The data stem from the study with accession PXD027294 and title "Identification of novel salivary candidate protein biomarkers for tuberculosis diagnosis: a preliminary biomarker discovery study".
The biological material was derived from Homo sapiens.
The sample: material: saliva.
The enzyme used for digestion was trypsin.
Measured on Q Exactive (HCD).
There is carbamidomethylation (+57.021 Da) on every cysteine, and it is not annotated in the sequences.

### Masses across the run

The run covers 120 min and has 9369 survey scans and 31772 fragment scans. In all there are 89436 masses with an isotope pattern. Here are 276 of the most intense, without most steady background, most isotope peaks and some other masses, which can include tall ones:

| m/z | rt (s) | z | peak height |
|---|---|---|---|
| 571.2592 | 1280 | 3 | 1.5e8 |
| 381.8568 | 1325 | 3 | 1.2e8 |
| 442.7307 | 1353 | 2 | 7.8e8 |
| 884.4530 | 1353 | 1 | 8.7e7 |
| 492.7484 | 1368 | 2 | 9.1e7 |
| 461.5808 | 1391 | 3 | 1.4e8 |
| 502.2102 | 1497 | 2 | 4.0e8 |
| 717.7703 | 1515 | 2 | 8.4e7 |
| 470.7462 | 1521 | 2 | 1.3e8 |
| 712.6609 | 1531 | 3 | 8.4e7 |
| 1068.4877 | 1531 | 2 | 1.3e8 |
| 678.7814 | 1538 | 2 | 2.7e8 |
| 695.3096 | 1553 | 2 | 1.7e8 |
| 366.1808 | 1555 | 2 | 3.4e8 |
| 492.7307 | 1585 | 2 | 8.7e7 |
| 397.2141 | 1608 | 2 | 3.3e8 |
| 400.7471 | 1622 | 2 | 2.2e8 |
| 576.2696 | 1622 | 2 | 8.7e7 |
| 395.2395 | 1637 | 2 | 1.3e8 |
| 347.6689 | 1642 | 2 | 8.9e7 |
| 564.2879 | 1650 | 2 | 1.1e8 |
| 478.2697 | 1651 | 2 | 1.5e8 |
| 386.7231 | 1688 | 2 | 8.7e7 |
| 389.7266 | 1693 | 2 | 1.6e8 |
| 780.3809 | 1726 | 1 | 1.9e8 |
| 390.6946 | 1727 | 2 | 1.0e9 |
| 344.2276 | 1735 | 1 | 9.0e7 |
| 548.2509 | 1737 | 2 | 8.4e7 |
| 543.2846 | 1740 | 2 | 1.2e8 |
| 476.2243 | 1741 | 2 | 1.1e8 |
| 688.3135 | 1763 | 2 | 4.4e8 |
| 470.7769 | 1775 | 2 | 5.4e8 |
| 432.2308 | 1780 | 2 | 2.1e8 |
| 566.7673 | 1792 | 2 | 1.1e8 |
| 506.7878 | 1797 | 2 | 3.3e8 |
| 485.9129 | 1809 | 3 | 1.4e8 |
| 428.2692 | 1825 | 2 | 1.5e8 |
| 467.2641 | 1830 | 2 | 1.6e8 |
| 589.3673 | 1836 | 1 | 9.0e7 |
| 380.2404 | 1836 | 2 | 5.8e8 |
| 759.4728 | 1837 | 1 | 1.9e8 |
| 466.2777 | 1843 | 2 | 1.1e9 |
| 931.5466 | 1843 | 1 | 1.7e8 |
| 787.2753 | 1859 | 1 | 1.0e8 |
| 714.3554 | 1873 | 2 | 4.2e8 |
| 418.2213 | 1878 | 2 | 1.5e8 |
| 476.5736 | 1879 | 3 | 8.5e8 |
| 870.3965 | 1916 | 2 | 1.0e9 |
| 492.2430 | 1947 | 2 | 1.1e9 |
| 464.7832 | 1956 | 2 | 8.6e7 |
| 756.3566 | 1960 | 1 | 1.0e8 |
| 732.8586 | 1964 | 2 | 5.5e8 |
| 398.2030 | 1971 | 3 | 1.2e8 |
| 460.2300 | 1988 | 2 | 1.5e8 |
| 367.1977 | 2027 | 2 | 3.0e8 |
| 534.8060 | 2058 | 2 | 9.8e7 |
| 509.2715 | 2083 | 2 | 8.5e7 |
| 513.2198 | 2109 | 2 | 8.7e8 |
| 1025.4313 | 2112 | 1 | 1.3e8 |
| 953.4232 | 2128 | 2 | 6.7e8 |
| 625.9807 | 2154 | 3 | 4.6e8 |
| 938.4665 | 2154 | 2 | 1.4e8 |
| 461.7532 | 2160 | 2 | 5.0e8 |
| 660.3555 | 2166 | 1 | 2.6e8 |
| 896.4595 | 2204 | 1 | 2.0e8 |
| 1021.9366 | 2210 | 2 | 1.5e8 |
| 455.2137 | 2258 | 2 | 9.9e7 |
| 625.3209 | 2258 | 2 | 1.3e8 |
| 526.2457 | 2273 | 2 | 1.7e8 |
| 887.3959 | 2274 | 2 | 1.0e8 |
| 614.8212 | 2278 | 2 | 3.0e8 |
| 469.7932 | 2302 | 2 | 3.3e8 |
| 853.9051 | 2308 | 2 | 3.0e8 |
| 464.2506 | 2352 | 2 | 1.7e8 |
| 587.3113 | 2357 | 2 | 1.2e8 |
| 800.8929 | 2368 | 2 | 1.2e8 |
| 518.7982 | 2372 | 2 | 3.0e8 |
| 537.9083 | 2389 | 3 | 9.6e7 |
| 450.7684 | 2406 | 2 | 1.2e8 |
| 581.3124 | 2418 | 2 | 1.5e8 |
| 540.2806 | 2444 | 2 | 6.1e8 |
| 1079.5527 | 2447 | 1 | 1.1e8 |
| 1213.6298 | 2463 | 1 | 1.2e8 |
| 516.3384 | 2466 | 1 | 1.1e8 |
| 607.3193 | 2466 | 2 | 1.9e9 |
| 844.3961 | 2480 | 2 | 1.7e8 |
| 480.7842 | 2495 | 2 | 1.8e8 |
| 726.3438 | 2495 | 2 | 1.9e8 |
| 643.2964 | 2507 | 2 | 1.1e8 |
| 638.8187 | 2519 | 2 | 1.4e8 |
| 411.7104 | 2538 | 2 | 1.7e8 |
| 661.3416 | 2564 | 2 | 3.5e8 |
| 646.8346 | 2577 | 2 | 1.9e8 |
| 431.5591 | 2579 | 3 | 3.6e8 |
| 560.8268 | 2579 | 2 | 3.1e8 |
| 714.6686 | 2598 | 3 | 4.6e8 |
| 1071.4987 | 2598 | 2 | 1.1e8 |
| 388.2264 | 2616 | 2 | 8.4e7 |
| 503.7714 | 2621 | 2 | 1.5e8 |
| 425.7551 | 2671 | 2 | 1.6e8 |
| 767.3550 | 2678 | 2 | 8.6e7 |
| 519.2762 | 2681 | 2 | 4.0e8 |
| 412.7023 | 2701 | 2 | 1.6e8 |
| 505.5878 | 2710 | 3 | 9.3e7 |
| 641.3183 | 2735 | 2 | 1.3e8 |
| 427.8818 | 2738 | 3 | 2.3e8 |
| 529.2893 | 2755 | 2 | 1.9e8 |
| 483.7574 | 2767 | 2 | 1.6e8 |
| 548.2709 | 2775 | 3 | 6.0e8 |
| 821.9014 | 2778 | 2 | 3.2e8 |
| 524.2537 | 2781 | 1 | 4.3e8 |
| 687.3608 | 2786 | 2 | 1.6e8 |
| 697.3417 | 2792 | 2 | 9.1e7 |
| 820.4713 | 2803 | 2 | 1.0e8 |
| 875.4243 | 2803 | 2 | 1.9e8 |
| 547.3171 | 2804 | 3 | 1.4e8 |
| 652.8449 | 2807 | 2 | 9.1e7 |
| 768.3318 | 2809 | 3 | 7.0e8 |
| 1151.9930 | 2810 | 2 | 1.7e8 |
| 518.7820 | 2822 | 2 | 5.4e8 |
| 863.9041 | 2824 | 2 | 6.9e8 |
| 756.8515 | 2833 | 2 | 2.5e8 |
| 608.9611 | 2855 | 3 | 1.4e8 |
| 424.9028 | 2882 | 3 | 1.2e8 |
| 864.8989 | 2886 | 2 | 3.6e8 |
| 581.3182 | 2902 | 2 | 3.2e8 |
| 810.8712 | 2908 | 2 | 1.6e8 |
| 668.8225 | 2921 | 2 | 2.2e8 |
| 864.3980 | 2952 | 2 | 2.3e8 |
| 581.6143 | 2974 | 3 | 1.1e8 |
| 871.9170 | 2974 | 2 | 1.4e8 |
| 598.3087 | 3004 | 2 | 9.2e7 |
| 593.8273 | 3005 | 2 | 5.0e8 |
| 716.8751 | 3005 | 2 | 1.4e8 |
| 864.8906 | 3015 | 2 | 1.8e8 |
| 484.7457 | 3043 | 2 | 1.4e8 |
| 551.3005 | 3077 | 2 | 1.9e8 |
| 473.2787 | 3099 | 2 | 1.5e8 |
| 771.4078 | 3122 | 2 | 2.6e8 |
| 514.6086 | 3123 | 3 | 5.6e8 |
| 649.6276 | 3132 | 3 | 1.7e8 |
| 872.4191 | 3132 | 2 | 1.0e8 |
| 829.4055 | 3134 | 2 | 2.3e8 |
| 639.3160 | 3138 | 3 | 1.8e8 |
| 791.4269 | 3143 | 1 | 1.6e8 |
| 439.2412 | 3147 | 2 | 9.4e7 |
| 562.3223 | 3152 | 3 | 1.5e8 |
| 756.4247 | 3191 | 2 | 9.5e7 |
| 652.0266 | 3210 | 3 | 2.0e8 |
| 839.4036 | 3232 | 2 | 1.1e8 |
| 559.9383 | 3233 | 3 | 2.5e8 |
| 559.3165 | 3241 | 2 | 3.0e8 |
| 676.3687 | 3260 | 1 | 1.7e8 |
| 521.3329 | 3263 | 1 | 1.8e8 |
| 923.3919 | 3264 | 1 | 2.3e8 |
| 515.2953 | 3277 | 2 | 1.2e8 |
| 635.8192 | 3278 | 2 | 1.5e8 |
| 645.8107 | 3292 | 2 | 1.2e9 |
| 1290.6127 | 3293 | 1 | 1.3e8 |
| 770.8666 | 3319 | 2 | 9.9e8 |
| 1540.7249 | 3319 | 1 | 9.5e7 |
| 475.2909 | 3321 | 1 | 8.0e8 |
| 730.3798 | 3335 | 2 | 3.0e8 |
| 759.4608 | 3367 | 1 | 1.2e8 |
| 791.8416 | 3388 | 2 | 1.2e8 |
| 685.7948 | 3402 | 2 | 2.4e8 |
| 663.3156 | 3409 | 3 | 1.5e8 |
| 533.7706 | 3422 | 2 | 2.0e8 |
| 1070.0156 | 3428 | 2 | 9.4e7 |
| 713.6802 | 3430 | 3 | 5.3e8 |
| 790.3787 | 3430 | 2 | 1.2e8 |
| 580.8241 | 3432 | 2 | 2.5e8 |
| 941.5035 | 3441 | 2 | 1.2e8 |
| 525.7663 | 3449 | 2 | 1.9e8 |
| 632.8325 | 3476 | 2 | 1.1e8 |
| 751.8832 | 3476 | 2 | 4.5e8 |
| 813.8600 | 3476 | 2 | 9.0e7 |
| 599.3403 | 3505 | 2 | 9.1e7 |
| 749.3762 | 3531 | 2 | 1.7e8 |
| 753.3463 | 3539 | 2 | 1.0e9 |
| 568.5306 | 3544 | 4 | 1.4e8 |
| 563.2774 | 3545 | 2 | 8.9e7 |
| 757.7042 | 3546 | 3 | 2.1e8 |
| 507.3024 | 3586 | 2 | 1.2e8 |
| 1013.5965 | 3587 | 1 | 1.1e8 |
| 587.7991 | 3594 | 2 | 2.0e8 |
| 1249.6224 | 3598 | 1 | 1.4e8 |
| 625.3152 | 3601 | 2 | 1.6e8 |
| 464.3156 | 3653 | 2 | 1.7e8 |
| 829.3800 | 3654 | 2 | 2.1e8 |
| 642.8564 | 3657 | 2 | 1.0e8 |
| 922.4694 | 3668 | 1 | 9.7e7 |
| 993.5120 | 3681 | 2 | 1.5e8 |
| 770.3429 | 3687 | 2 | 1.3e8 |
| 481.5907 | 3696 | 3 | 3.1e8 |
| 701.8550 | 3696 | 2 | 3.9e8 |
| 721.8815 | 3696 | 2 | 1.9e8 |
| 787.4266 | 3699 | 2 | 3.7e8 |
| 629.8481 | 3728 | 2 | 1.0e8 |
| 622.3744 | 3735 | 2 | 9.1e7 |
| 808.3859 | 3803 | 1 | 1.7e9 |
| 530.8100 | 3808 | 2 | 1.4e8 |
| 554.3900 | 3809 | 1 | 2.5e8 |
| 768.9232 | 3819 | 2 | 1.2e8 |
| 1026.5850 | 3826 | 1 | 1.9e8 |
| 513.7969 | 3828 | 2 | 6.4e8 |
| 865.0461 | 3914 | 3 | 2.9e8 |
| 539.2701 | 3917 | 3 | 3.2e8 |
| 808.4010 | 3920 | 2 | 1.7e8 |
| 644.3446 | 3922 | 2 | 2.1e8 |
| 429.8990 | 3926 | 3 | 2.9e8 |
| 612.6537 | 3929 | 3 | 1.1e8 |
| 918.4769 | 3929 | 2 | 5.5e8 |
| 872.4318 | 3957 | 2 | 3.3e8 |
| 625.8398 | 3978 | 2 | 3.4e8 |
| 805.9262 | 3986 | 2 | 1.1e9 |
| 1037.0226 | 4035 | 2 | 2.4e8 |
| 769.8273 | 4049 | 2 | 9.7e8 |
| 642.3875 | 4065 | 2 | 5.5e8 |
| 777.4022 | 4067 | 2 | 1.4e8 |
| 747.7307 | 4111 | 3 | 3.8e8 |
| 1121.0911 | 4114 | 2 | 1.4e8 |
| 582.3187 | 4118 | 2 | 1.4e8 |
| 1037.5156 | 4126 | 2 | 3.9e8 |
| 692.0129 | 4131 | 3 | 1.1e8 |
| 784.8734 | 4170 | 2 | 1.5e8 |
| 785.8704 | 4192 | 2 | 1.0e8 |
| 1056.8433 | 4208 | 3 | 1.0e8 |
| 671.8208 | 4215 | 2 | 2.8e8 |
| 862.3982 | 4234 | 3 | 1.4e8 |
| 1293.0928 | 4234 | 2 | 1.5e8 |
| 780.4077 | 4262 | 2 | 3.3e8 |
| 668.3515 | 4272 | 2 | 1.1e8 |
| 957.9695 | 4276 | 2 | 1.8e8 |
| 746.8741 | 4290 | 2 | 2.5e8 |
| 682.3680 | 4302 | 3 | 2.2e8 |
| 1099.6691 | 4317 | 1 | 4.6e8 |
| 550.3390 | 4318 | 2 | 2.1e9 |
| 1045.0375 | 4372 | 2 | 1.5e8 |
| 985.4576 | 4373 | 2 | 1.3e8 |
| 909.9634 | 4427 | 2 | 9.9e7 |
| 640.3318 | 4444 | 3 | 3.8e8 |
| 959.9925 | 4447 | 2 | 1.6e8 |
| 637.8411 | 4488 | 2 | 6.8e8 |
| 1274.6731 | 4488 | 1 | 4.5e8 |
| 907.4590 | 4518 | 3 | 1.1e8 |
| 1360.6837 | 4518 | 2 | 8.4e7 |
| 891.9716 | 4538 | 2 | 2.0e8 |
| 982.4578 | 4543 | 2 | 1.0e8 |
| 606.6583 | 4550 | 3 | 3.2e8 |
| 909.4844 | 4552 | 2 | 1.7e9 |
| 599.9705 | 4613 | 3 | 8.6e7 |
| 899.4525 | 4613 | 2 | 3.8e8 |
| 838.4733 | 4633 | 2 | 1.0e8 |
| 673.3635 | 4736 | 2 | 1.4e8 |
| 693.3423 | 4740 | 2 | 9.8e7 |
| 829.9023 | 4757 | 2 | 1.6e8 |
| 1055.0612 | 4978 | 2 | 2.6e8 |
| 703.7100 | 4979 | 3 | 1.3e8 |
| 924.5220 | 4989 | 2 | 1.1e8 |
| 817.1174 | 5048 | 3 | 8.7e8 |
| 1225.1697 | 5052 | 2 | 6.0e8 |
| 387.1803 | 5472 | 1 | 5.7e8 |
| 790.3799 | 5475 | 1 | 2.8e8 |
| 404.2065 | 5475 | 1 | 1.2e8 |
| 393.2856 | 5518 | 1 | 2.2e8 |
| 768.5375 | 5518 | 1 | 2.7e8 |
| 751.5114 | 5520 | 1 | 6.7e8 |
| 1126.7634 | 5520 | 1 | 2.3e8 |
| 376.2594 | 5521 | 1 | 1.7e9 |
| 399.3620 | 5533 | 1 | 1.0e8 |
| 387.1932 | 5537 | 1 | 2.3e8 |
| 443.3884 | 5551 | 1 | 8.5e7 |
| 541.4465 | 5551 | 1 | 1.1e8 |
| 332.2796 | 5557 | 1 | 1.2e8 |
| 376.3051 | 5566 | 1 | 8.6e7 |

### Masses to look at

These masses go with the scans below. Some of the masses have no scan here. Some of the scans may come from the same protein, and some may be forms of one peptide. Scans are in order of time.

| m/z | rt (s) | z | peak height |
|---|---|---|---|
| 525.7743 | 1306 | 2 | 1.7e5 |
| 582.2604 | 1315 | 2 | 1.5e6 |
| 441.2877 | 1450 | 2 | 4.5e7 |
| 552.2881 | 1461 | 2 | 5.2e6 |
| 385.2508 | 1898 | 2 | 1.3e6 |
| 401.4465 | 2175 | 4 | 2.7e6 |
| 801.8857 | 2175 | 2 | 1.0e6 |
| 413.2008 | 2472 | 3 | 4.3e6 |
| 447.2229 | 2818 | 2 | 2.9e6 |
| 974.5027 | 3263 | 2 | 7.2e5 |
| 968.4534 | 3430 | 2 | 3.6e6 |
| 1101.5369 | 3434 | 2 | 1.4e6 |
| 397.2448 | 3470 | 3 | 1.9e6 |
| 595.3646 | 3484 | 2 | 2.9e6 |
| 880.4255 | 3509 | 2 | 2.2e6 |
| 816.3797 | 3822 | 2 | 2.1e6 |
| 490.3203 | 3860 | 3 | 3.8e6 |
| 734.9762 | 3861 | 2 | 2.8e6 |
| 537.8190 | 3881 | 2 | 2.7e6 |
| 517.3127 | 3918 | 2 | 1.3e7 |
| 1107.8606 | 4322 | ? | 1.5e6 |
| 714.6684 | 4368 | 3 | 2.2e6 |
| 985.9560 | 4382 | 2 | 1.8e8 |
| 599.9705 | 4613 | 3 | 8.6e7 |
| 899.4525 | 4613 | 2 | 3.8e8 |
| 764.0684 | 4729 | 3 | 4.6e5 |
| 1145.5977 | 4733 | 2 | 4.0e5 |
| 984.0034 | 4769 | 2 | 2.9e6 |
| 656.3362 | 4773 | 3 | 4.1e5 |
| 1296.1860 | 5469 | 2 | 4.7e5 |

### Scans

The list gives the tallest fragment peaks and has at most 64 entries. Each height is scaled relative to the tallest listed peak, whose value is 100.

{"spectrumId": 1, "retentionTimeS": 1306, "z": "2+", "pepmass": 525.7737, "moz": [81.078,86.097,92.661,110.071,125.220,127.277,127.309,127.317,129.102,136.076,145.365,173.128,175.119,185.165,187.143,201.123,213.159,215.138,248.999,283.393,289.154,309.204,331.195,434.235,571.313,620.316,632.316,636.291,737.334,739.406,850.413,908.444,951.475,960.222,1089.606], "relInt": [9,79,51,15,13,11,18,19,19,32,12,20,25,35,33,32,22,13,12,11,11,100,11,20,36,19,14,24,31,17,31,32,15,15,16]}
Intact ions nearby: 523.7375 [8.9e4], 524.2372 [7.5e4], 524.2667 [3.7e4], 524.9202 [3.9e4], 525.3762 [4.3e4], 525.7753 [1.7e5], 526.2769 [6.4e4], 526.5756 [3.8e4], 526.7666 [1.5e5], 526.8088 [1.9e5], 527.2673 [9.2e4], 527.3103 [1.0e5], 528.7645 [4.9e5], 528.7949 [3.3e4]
Fragment assignments:
Imm-L/I	86.10
b2	201.12
y7	737.33
y8	850.41
y6	636.29
a2	173.13
y9	951.48
Top candidate: VTITRDTSAS (75%); or other (25%)

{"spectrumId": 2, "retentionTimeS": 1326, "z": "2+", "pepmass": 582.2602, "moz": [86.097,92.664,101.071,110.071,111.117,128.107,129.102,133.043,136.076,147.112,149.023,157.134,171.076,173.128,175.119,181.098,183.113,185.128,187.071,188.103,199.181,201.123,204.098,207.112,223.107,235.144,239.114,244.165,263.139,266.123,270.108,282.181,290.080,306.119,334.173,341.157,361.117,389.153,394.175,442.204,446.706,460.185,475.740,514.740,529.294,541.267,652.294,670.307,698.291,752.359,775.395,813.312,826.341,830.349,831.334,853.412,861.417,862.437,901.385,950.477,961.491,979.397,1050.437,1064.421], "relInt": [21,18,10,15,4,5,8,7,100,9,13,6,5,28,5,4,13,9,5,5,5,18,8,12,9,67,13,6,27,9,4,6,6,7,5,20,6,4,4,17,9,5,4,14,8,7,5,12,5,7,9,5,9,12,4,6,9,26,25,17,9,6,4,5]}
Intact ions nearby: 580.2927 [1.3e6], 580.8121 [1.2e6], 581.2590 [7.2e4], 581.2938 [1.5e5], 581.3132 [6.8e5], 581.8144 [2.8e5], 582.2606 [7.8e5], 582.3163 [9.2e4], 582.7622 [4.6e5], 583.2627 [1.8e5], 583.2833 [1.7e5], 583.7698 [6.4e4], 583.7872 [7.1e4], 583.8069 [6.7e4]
Fragment assignments:
Imm-Y	136.08
a2	235.14
internal VT-CO	173.13
b2	263.14
y8	901.39
y3	341.16
internal VT	201.12
y4	442.20
Imm-H	110.07
internal VT-H2O	183.11
internal TH	239.11
y6	670.31
y7	830.35
Imm-Q	101.07
internal HQ	266.12
y2	204.10
y5	541.27
Imm-C(cam)	133.04
internal ACE	361.12
internal CE	290.08
b3	334.17
internal ACEV	460.19
y2-NH3	187.07
y6-H2O	652.29
y7-NH3	813.31
Top candidate: VYACEVTHQG (99%)

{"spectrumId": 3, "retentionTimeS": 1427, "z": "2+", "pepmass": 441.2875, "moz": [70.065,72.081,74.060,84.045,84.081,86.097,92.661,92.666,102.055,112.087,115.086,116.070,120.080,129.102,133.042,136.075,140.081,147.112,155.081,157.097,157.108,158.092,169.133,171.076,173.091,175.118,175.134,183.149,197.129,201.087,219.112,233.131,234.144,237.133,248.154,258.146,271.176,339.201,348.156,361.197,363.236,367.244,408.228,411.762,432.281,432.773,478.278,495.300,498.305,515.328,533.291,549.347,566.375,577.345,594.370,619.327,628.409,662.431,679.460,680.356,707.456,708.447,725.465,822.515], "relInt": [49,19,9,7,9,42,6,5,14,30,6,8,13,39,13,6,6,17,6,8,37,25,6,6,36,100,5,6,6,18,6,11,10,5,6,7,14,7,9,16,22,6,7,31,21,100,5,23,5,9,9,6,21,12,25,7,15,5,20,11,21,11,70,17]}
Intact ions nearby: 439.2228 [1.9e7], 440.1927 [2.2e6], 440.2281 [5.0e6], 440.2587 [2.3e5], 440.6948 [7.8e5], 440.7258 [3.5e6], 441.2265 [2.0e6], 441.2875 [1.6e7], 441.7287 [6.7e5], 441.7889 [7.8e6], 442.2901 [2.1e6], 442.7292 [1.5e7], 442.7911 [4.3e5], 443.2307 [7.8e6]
Fragment assignments:
parent-NH3^2+	432.77
y1	175.12
y6	725.47
Imm-P	70.07
Imm-L/I	86.10
y1-H2O	157.11
Imm-R-NH3	112.09
b5	594.37
y1-NH3	158.09
b4	495.30
y6^2+	363.24
b6	707.46
parent-H2O^2+	432.28
a5	566.38
a6	679.46
Imm-V	72.08
y5	628.41
y2-NH3	271.18
b5-NH3	577.35
y4	515.33
internal PLQ	339.20
Imm-Q-NH3	84.05
b3	367.24
b4^2+	248.15
b4-NH3	478.28
b2-NH3	237.13
y4-NH3	498.31
Top candidate: RPLQVLR (99%)

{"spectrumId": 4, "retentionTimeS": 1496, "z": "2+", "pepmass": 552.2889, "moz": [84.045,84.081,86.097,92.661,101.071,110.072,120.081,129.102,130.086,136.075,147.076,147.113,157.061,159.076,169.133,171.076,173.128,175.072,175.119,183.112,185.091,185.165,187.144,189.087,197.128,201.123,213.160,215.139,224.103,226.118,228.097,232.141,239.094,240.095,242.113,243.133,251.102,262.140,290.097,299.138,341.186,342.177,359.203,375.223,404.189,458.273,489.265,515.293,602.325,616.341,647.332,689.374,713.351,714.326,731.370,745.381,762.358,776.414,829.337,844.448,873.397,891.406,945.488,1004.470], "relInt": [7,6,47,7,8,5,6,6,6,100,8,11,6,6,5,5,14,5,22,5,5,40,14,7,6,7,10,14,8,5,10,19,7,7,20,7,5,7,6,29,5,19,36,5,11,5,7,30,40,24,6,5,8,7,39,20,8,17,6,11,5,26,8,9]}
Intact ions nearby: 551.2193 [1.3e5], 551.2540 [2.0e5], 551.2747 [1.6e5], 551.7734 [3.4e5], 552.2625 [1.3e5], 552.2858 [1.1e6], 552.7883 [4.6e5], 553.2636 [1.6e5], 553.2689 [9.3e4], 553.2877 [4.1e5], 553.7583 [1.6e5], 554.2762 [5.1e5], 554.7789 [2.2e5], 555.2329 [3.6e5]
Fragment assignments: nothing assigned
Top candidate: none found

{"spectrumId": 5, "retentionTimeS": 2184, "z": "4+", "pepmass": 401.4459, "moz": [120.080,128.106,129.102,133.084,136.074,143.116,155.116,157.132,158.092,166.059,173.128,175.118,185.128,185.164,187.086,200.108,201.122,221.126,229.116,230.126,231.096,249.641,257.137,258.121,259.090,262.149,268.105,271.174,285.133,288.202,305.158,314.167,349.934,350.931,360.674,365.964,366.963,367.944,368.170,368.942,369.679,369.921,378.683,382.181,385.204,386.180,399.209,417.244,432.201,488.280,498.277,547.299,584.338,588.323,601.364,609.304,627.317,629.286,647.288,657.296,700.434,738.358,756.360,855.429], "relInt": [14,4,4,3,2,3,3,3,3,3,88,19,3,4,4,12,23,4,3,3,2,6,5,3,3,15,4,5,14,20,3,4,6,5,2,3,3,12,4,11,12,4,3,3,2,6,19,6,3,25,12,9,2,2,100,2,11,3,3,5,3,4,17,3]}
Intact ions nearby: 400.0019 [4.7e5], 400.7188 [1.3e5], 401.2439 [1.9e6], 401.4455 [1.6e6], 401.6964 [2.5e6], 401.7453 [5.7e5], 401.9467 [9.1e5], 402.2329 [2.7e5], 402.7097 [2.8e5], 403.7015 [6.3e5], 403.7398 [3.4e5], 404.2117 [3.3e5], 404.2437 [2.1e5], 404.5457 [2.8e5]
Fragment assignments:
y3	399.21
y1	175.12
y6	756.36
y2	262.15
Imm-F	120.08
y6-H2O^2+	369.68
y4	498.28
y3^2+	200.11
y5	627.32
b3	386.18
y4^2+	249.64
y5^2+	314.17
a2	221.13
b3-H2O	368.17
y1-NH3	158.09
b5	647.29
y5-H2O^2+	305.16
internal FHF	432.20
b4-H2O^2+	258.12
y3-NH3	382.18
y6^2+	378.68
y7	855.43
b5-H2O	629.29
Top candidate: TFHFNTVEEVHSR (99%)

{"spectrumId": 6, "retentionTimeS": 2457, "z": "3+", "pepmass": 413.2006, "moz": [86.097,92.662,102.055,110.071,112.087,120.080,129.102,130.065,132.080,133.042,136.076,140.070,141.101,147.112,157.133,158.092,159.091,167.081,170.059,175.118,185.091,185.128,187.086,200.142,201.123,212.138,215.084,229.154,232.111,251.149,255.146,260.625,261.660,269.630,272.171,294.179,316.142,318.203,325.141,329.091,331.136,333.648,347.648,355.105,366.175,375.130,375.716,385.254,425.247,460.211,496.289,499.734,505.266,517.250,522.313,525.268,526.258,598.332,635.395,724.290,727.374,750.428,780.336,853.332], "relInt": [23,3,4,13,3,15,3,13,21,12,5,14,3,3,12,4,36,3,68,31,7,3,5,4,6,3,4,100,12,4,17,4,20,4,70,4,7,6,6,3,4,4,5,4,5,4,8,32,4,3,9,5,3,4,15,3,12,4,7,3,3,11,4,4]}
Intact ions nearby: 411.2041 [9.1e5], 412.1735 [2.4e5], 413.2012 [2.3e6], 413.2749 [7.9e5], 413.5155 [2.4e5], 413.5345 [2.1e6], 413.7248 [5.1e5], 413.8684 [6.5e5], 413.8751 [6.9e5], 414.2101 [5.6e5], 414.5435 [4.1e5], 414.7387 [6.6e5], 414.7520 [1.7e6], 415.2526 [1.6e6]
Fragment assignments: nothing assigned
Top candidate: unassigned

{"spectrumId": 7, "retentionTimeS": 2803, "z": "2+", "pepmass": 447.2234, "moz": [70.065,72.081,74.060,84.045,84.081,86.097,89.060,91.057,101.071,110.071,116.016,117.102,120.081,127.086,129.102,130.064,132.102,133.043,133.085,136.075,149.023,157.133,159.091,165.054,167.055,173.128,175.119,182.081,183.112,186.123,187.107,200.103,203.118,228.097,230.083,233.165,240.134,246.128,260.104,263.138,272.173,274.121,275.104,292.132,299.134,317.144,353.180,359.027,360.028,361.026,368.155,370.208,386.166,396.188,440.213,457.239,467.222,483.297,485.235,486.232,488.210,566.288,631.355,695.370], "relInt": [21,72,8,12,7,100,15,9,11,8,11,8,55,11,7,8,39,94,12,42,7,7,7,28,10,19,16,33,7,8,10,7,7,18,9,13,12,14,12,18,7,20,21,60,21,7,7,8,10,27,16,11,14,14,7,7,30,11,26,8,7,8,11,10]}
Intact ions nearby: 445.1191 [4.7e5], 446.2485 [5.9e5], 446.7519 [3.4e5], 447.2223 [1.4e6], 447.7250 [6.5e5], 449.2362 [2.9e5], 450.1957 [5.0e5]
Fragment assignments:
Imm-L/I	86.10
Imm-C(cam)	133.04
Imm-V	72.08
y2	292.13
y1	132.10
b6-H2O	485.24
b4-H2O	299.13
y2-H2O	274.12
b3-H2O	228.10
b5-H2O	386.17
Imm-T	74.06
b4	317.14
Top candidate: SGTASVVCL (75%); or other (25%)

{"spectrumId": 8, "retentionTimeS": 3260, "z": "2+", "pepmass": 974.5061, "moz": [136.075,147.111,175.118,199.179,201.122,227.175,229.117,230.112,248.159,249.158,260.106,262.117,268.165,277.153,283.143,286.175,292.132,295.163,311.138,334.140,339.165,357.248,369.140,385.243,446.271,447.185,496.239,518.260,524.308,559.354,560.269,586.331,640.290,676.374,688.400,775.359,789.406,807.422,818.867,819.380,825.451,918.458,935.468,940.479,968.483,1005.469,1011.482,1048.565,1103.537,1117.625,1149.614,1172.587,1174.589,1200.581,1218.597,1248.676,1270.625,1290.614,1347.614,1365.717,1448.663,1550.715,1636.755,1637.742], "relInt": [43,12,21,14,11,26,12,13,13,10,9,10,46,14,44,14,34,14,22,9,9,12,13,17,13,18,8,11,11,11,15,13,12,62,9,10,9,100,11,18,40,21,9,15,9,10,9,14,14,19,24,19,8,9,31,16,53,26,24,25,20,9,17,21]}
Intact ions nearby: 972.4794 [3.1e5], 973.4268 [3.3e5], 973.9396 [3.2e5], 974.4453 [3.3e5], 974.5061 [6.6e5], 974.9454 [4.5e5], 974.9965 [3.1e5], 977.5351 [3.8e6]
Fragment assignments:
y7	807.42
Imm-Y	136.08
y10	1149.61
y8-NH3	918.46
internal PGEY	447.19
y11	1248.68
internal PGEYI	560.27
y9	1048.57
y2	248.16
y1	147.11
y4	524.31
y8	935.47
y7-H2O	789.41
Top candidate: LGGNTQEVTLQPGEYITK (90%)

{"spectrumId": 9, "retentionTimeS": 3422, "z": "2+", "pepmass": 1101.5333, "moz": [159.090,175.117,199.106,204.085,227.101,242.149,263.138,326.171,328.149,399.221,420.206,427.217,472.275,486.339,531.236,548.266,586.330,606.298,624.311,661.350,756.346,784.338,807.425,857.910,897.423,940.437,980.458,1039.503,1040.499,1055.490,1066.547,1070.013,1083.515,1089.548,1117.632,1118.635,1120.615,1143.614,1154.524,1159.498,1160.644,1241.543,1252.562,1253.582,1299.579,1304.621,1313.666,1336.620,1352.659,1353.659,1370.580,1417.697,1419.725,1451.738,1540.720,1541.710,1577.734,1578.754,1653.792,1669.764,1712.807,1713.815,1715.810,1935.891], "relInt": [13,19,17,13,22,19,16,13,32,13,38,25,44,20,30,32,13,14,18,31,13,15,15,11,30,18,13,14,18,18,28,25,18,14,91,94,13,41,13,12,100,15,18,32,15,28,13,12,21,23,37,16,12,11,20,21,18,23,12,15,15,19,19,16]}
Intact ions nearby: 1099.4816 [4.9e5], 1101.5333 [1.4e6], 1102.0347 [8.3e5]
Fragment assignments:
y4	420.21
y5	548.27
y6	661.35
y5-NH3	531.24
b8	897.42
b13	1540.72
b2	242.15
b6	624.31
y13	1577.73
b9	1083.52
b7	784.34
b11	1299.58
b6-H2O	606.30
a7	756.35
Imm-W	159.09
y17^2+	980.46
b14	1653.79
y14^2+	857.91
Top candidate: LQSGTHCLWTDQLLQGSEK as its M+1 isotope (90%)

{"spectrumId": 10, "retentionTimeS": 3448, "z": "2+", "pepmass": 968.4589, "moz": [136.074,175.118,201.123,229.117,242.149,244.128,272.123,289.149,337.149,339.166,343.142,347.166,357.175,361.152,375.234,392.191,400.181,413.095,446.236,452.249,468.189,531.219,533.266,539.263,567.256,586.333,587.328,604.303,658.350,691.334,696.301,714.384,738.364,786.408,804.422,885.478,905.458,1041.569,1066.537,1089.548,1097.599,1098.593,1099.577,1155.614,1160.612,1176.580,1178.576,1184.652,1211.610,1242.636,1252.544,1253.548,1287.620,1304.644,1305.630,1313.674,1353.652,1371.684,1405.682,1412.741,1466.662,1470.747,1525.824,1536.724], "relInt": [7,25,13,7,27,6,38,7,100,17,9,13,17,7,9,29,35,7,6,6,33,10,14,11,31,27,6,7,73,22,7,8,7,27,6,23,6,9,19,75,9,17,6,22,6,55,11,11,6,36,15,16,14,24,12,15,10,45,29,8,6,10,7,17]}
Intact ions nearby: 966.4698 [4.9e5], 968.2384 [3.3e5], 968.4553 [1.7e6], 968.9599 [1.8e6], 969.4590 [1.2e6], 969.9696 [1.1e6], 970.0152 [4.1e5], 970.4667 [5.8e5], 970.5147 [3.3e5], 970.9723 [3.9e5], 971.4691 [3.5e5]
Fragment assignments:
y11	1089.55
y12	1176.58
b2	272.12
b3	400.18
y14	1405.68
y8-H2O	786.41
y1	175.12
y13	1304.64
y7	691.33
y15	1536.72
y13-NH3	1287.62
y5	533.27
y3	347.17
b4	531.22
internal QMT-H2O	343.14
internal QMT	361.15
y6	604.30
y9	905.46
y8	804.42
a2	244.13
y4	446.24
Top candidate: [Carbamyl]-DIQMTQSPSTLSASVGDR (85%); or other (15%)

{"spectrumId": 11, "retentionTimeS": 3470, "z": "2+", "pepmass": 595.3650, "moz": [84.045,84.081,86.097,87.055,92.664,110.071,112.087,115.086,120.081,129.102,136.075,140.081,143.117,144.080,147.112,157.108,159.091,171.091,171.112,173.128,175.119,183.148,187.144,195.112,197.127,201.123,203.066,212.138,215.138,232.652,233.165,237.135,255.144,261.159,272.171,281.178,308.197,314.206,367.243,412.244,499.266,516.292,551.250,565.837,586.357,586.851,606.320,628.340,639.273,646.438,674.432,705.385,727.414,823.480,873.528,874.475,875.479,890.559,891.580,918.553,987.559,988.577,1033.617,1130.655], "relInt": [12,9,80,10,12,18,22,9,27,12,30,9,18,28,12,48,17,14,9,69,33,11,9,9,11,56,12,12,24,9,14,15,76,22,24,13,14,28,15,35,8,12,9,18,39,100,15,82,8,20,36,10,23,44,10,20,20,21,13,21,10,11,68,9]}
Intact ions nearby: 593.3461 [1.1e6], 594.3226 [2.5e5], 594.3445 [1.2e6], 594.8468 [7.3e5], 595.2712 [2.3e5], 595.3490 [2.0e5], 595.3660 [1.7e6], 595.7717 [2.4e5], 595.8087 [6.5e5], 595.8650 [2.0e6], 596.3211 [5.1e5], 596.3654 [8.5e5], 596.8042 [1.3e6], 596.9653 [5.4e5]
Fragment assignments: nothing assigned
Top candidate: unknown

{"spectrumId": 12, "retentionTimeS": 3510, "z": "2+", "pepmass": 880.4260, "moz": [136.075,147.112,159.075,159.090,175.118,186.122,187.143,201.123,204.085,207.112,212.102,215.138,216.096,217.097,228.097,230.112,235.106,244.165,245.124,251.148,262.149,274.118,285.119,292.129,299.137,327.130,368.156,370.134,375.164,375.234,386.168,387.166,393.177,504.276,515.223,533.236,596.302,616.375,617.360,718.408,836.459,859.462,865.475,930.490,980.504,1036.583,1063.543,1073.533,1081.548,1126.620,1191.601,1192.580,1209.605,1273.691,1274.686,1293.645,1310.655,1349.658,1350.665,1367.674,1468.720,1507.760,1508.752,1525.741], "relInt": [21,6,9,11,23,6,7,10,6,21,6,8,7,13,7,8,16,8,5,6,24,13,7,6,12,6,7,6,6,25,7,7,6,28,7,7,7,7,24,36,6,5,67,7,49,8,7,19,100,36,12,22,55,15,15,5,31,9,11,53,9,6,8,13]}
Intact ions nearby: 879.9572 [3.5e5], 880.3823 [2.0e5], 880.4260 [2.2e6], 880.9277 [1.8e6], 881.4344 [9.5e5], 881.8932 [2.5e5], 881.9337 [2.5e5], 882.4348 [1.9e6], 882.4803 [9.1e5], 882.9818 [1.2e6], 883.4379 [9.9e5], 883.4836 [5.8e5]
Fragment assignments:
y9	1081.55
y7	865.48
y8	980.50
y6	718.41
y4	504.28
y3	375.23
y2	262.15
y5	617.36
y1	175.12
a2	207.11
b2	235.11
b2-H2O	217.10
b3-H2O	274.12
y14	1525.74
internal IS	201.12
y13	1468.72
internal TL	215.14
y14-H2O isotope	1508.75
internal TL-CO	187.14
y9-H2O	1063.54
y14-H2O	1507.76
b3	292.13
y2-NH3	245.12
Top candidate: FSGSGSRTDFTLEISR (90%)

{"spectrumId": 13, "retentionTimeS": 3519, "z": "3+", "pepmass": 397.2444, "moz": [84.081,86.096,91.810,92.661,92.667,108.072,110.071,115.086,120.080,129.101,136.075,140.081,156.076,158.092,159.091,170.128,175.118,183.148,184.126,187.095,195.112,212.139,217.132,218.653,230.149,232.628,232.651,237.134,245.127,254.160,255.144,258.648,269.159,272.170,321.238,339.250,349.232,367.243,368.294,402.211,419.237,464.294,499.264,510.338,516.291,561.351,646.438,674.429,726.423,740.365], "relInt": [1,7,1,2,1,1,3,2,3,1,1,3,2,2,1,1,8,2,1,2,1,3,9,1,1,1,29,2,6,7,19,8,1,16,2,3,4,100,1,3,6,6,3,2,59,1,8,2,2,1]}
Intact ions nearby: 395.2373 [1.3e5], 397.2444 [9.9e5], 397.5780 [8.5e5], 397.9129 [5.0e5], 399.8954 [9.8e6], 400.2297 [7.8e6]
Fragment assignments:
b3	367.24
b4^2+	232.65
y2-NH3	255.14
y2	272.17
y1	175.12
y2-H2O	254.16
Imm-L/I	86.10
b4	464.29
b3-H2O	349.23
a3	339.25
y1-NH3	158.09
y7	726.42
a2	183.15
b3^2+	184.13
Imm-K-NH3	84.08
Top candidate: LPRPKAPASPR (60%); or other (40%)

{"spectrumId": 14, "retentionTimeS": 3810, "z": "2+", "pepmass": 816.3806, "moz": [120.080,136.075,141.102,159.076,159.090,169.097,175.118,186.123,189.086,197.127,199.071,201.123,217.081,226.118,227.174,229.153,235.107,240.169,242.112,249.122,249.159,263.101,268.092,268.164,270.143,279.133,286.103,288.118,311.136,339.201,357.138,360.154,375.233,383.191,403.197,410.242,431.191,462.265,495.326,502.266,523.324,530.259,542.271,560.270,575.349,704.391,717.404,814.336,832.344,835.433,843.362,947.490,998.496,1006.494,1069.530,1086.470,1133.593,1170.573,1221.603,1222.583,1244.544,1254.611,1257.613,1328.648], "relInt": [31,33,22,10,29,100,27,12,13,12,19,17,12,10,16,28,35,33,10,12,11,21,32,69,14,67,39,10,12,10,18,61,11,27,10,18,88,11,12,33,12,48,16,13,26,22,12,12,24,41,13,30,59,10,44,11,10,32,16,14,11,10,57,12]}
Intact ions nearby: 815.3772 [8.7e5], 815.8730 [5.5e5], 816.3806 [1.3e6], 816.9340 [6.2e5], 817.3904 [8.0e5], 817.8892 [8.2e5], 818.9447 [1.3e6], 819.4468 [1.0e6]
Fragment assignments:
y8	998.50
y11	1257.61
y9	1069.53
y7	835.43
b3-H2O	286.10
Imm-Y	136.08
y10	1170.57
y1	175.12
y5	575.35
y6	704.39
b2-H2O	199.07
b4-H2O	357.14
a2	189.09
y12	1328.65
b2	217.08
y4	462.27
y3	375.23
Top candidate: DTSASTAYMELSSLR (99%)

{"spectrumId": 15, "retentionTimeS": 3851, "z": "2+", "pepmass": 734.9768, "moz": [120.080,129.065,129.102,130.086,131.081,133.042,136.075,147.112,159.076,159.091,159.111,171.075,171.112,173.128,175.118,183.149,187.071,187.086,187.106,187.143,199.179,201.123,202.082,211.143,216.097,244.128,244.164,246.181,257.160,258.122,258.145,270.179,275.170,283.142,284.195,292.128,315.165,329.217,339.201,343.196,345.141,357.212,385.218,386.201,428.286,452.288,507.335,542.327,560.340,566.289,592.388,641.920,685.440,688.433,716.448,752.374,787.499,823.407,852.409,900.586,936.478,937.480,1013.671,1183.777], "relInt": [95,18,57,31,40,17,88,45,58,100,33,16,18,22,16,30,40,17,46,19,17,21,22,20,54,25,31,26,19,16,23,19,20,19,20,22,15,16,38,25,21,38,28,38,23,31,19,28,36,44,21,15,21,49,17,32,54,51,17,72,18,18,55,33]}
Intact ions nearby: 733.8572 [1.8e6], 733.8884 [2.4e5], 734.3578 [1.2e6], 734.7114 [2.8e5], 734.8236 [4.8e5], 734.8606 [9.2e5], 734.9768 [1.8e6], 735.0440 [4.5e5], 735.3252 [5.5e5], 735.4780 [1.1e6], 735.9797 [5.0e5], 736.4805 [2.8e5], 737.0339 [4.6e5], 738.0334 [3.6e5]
Fragment assignments:
y8	900.59
y1-H2O	129.10
y9	1013.67
y7	787.50
y6	688.43
b2	187.11
y1	147.11
y3-NH3	357.21
y5	560.34
y11	1183.78
a2	159.11
y1-NH3	130.09
y5-H2O	542.33
y2	246.18
b4	343.20
internal SVG	244.13
internal LVKS	428.29
y11^2+	592.39
y13^2+	685.44
internal GLL	284.20
internal VGL	270.18
y9^2+	507.34
internal SVQ	315.17
y12^2+	641.92
Top candidate: VSVGLLLVKSVQVK (99%)

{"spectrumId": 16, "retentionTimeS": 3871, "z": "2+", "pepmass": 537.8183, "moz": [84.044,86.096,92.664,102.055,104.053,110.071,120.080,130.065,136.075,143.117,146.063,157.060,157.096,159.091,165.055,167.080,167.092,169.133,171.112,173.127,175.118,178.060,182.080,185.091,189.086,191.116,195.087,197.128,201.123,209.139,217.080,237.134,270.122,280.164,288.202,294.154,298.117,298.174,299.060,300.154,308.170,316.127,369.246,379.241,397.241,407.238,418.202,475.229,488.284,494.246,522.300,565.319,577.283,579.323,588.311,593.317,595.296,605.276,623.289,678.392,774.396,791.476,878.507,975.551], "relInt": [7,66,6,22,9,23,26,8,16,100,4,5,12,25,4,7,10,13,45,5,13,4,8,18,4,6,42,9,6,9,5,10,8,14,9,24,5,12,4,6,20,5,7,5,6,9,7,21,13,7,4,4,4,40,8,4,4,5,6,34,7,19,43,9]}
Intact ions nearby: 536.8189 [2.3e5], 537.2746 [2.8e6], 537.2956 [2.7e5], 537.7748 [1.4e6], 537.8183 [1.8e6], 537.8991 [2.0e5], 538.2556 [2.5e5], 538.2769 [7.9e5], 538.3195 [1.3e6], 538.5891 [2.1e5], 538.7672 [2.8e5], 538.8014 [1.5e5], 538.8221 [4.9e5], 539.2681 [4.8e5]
Fragment assignments:
Imm-L/I	86.10
y8	878.51
y5	579.32
y6	678.39
Imm-F	120.08
y7	791.48
internal PSL-H2O	280.16
y9^2+	488.28
a2	169.13
y1	175.12
internal PSL	298.17
y9	975.55
y2	288.20
b2	197.13
a4	369.25
b4	397.24
y4	522.30
Top candidate: VPSLVGSFIR (99%)

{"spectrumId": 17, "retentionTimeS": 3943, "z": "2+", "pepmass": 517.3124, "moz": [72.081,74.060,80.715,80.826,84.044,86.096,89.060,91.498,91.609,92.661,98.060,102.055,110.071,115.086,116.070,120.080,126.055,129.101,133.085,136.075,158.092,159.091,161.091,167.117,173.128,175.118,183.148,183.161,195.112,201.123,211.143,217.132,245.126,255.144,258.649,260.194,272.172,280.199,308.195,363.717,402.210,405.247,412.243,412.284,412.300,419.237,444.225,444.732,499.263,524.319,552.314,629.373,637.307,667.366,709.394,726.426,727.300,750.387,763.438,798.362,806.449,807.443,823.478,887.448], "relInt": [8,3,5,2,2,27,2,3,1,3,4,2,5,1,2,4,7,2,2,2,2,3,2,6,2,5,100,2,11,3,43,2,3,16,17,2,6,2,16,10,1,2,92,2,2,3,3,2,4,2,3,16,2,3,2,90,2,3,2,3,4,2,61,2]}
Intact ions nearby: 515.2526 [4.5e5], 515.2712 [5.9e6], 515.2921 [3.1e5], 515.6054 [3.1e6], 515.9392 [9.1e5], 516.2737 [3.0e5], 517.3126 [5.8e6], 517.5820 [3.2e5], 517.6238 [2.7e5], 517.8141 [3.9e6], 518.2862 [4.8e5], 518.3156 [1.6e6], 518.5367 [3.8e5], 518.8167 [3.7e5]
Fragment assignments:
a2	183.15
y7^2+	412.24
y6	726.43
y7	823.48
b2	211.14
Imm-L/I	86.10
y4^2+	258.65
y5	629.37
b3	308.20
y2-NH3	255.14
internal PP	195.11
y6^2+	363.72
internal PP-CO	167.12
y2	272.17
y1	175.12
y7-NH3	806.45
y4-NH3	499.26
Imm-F	120.08
internal PPIPF	552.31
internal PF	245.13
y3	419.24
internal PF-CO	217.13
b4	405.25
y1-NH3	158.09
y6-NH3	709.39
a3	280.20
y3-NH3	402.21
Top candidate: PLPPIPFPR (90%)

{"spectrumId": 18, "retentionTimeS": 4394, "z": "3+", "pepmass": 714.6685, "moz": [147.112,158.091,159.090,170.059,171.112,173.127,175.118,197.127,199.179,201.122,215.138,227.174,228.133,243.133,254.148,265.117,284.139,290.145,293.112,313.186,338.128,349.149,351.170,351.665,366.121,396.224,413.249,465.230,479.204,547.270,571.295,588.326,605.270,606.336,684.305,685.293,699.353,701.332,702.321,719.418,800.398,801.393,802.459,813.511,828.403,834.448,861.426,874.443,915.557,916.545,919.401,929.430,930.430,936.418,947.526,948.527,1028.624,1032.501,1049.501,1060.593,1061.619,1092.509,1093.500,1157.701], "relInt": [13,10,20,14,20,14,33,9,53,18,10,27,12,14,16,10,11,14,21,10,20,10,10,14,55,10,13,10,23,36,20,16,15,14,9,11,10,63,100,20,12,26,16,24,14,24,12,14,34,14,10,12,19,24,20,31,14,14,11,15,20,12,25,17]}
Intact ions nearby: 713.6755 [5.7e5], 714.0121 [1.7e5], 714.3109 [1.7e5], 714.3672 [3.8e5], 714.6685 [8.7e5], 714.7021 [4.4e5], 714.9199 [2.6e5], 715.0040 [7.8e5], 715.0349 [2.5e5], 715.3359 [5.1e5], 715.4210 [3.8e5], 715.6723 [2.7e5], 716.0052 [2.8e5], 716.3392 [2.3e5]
Fragment assignments:
y5	702.32
y1	175.12
y6	801.39
y8	1093.50
b7	936.42
Imm-W	159.09
y7	930.43
y4	605.27
y2	290.15
y5^2+	351.67
b8-NH3	1032.50
b3	413.25
y5-NH3	685.29
b8	1049.50
y1-NH3	158.09
b3-NH3	396.22
b7-NH3	919.40
y5-H2O	684.31
Top candidate: K[Carbamyl]QLCSFEIYEVPWEDR (75%); or [Carbamyl]-KQLCSFEIYEVPWEDR (10%)

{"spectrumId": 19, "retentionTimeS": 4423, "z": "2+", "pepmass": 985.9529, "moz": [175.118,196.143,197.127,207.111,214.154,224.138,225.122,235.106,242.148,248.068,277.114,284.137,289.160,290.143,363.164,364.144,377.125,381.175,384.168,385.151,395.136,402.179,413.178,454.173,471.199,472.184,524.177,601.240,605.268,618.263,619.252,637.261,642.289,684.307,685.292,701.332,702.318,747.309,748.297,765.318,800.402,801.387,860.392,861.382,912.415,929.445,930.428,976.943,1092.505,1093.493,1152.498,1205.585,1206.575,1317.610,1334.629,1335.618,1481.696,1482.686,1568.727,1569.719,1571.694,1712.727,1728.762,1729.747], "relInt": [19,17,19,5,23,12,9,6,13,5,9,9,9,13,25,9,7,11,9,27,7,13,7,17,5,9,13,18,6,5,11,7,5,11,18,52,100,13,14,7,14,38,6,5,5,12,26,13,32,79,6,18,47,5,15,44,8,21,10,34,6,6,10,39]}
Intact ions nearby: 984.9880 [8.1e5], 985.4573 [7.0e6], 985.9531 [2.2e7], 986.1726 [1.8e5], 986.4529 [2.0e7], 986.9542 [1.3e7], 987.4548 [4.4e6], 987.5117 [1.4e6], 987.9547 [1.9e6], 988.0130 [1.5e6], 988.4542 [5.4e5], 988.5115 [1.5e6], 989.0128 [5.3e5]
Fragment assignments:
y5	702.32
y8	1093.49
y9	1206.58
y10	1335.62
y13	1729.75
y6	801.39
y12	1569.72
b3-NH3	385.15
y7	930.43
a2	214.15
y11	1482.69
internal VP	197.13
y1	175.12
y5-NH3	685.29
b6-NH3	748.30
b6-H2O	747.31
b2	242.15
parent-H2O^2+	976.94
y2	290.14
b3	402.18
internal CSFE	524.18
b2-H2O	224.14
y5-H2O	684.31
b5-NH3	619.25
b3-H2O	384.17
b2-NH3	225.12
b4-NH3	472.18
internal PW	284.14
internal CSF-H2O	377.13
internal CSF	395.14
internal PWE	413.18
b6	765.32
b9-H2O	1152.50
y4	605.27
internal SF	235.11
y13-NH3	1712.73
b7-H2O	860.39
b5-H2O	618.26
b7-NH3	861.38
internal SF-CO	207.11
internal CS	248.07
b4-H2O	471.20
y10-H2O	1317.61
y7-H2O	912.42
Top candidate: QLCSFEIYEVPWEDR (99%)

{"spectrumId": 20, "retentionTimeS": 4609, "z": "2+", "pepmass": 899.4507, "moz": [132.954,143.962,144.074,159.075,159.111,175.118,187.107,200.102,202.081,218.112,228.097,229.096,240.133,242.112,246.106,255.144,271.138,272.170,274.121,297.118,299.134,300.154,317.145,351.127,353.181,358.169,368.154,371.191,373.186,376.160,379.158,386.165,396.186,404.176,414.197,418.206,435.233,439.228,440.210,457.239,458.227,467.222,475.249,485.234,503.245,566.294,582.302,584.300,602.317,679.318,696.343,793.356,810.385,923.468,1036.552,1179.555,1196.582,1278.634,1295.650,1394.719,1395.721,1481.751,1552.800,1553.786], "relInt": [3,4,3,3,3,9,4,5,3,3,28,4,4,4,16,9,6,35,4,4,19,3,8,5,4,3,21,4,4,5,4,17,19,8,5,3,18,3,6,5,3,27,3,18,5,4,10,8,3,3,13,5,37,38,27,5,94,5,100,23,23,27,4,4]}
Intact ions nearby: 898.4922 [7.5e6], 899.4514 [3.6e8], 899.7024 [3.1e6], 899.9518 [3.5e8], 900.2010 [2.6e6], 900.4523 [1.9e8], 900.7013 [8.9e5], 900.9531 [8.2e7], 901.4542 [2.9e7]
Fragment assignments:
y10	1295.65
y9	1196.58
y7	923.47
y6	810.39
y2	272.17
b3-H2O	228.10
y12	1481.75
y8	1036.55
y11 isotope	1395.72
y11	1394.72
b4-H2O	299.13
b6-H2O	485.23
y3	435.23
b5-H2O	386.17
b3	246.11
y5	696.34
y4	582.30
y2-NH3	255.14
y1	175.12
b7-H2O	584.30
b5	404.18
b4	317.15
y9-NH3	1179.56
internal NNF	376.16
y10-NH3	1278.63
b6	503.25
y6-NH3	793.36
internal CL	274.12
internal VCL	373.19
y13	1552.80
internal SV	187.11
a6	475.25
internal SV-CO	159.11
b7	602.32
y3-NH3	418.21
y5-NH3	679.32
a3	218.11
internal GT	159.08
Top candidate: SGTASVVCLLNNFYPR (99%)

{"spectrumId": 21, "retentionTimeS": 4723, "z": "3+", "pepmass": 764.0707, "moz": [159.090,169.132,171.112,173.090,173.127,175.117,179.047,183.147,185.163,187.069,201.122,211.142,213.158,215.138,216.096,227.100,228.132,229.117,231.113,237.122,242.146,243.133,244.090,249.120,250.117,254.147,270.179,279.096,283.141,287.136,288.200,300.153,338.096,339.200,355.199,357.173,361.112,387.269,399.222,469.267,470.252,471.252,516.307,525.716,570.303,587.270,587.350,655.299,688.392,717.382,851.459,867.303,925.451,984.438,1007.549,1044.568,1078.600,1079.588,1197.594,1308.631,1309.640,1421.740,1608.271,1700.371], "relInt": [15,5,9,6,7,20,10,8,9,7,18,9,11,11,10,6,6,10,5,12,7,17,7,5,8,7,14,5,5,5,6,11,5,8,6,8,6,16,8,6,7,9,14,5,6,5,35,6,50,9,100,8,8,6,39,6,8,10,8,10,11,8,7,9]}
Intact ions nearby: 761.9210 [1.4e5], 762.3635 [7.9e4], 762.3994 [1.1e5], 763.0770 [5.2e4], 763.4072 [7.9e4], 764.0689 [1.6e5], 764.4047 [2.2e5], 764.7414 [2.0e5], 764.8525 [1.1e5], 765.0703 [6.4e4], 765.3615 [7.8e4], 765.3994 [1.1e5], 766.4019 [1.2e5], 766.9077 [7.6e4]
Fragment assignments:
y7	851.46
y6	688.39
y9	1007.55
y5	587.35
y1	175.12
internal LD-CO	201.12
internal LE	243.13
y3	387.27
y4	516.31
b3	270.18
internal LE-CO	215.14
internal AEV	300.15
internal VL	213.16
y12 isotope	1309.64
y12	1308.63
internal LD	229.12
b11-H2O	1079.59
internal VL-CO	185.16
b4	399.22
y13	1421.74
y10	1078.60
internal QLD	357.17
internal DA	187.07
internal DAG	244.09
internal QL	242.15
y2	288.20
internal AGV	228.13
internal TA	173.09
Top candidate: GVLELASAQLDDAGVYTAEVIR (99%)

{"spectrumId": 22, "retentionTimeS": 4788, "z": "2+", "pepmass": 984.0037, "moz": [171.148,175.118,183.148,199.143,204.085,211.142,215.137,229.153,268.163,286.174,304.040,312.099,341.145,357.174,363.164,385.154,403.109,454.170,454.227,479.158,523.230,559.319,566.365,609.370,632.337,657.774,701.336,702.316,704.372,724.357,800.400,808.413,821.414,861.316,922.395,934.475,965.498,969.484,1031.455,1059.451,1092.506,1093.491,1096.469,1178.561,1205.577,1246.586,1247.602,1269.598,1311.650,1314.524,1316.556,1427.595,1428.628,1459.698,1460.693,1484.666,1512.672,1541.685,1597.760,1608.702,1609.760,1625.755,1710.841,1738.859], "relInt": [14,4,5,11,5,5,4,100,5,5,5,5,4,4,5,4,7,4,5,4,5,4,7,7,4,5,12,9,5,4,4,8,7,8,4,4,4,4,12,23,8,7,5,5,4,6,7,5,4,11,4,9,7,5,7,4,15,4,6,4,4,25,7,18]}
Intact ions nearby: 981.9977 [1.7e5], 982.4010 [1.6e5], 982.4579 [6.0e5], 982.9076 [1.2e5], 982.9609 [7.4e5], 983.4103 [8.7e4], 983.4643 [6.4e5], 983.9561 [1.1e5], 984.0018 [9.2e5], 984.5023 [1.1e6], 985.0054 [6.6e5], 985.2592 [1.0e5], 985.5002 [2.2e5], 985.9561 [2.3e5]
Fragment assignments:
y2	229.15
b14	1625.76
b9	1059.45
b13	1512.67
a2	171.15
a9	1031.46
b2	199.14
a14	1597.76
y2-H2O	211.14
b11	1269.60
internal PLNE	454.23
b3	286.17
b3-H2O	268.16
b8	922.40
internal LNE	357.17
Top candidate: VVSMDENFHPLNELIPL (99%)

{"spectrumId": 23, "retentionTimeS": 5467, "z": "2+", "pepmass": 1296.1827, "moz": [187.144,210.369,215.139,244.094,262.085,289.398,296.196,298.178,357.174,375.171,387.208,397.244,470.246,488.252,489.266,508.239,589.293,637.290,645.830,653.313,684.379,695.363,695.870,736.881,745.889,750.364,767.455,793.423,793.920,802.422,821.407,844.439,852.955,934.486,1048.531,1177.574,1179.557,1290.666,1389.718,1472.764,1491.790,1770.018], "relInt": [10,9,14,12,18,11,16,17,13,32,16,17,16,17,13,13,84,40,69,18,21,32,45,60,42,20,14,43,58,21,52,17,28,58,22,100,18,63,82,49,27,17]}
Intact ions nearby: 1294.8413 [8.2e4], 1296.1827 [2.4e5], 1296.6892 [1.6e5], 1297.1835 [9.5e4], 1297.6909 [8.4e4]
Fragment assignments:
y10^2+	645.83
y10	1290.67
y12-NH3^2+	750.36
Top candidate: PADRHNLLRPETVESLFYLYR as its M+2 isotope (35%); or other (65%)

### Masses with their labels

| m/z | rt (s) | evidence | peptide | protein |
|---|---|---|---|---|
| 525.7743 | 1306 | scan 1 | VTITRDTSAS (uncertain) | IGHV1-3, if the peptide is right |
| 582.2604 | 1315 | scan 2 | VYACEVTHQG | Immunoglobulin kappa light chain (P0DOX7) (or a close relative) |
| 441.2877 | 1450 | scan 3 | RPLQVLR | CST4 |
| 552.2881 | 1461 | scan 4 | unknown | - |
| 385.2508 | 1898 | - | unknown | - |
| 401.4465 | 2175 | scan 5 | TFHFNTVEEVHSR | SERPINB1 |
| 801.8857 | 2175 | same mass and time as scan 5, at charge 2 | TFHFNTVEEVHSR | SERPINB1 |
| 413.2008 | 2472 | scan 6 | unknown | - |
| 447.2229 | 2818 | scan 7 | SGTASVVCL (uncertain) | Immunoglobulin kappa light chain (P0DOX7) (or a close relative), if the peptide is right |
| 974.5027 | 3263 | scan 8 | LGGNTQEVTLQPGEYITK | ZG16B |
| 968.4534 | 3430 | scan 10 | [Carbamyl]-DIQMTQSPSTLSASVGDR | Immunoglobulin kappa light chain (P0DOX7) (or a close relative) |
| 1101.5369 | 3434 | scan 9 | LQSGTHCLWTDQLLQGSEK as its M+1 isotope | TIMP1 |
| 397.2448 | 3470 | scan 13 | LPRPKAPASPR (uncertain) | ZSCAN1, if the peptide is right |
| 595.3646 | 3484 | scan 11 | unknown | - |
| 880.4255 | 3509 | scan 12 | FSGSGSRTDFTLEISR | - |
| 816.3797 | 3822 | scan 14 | DTSASTAYMELSSLR | IGHV1-3 |
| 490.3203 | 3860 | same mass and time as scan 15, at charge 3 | VSVGLLLVKSVQVK | ZG16B |
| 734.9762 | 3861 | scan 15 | VSVGLLLVKSVQVK | ZG16B |
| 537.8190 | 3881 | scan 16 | VPSLVGSFIR | GSTO1 |
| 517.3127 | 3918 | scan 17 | PLPPIPFPR | - |
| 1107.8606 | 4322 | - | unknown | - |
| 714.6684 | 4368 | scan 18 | K[Carbamyl]QLCSFEIYEVPWEDR (site uncertain) | CST4 |
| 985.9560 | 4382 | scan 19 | QLCSFEIYEVPWEDR | CST4 |
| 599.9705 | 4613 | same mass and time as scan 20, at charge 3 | SGTASVVCLLNNFYPR | Immunoglobulin kappa light chain (P0DOX7) (or a close relative) |
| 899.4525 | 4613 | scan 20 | SGTASVVCLLNNFYPR | Immunoglobulin kappa light chain (P0DOX7) (or a close relative) |
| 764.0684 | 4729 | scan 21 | GVLELASAQLDDAGVYTAEVIR | VSIG10L |
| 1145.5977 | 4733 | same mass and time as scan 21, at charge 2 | GVLELASAQLDDAGVYTAEVIR | VSIG10L |
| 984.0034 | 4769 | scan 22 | VVSMDENFHPLNELIPL | A2M |
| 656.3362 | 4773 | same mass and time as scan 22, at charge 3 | VVSMDENFHPLNELIPL | A2M |
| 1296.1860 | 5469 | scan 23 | PADRHNLLRPETVESLFYLYR as its M+2 isotope (only a guess) | - |

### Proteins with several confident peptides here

- Scans 2, 10 and 20: 3 peptides of Immunoglobulin kappa light chain (P0DOX7). These scans cover residues 1-18, 127-142 and 191-200 of its 214 residues. Each could also come from a close relative. Scan 7 may belong here too.
- Scans 3, 18 and 19: 3 peptides of Cystatin-S (CST4, P01036). These scans cover residues 66-72 and 115-130 of its 141 residues.
- Scans 8 and 15: 2 peptides of Pancreatic adenocarcinoma up-regulated factor (ZG16B, Q96DA0). These scans cover residues 43-56 and 68-85 of its 172 residues.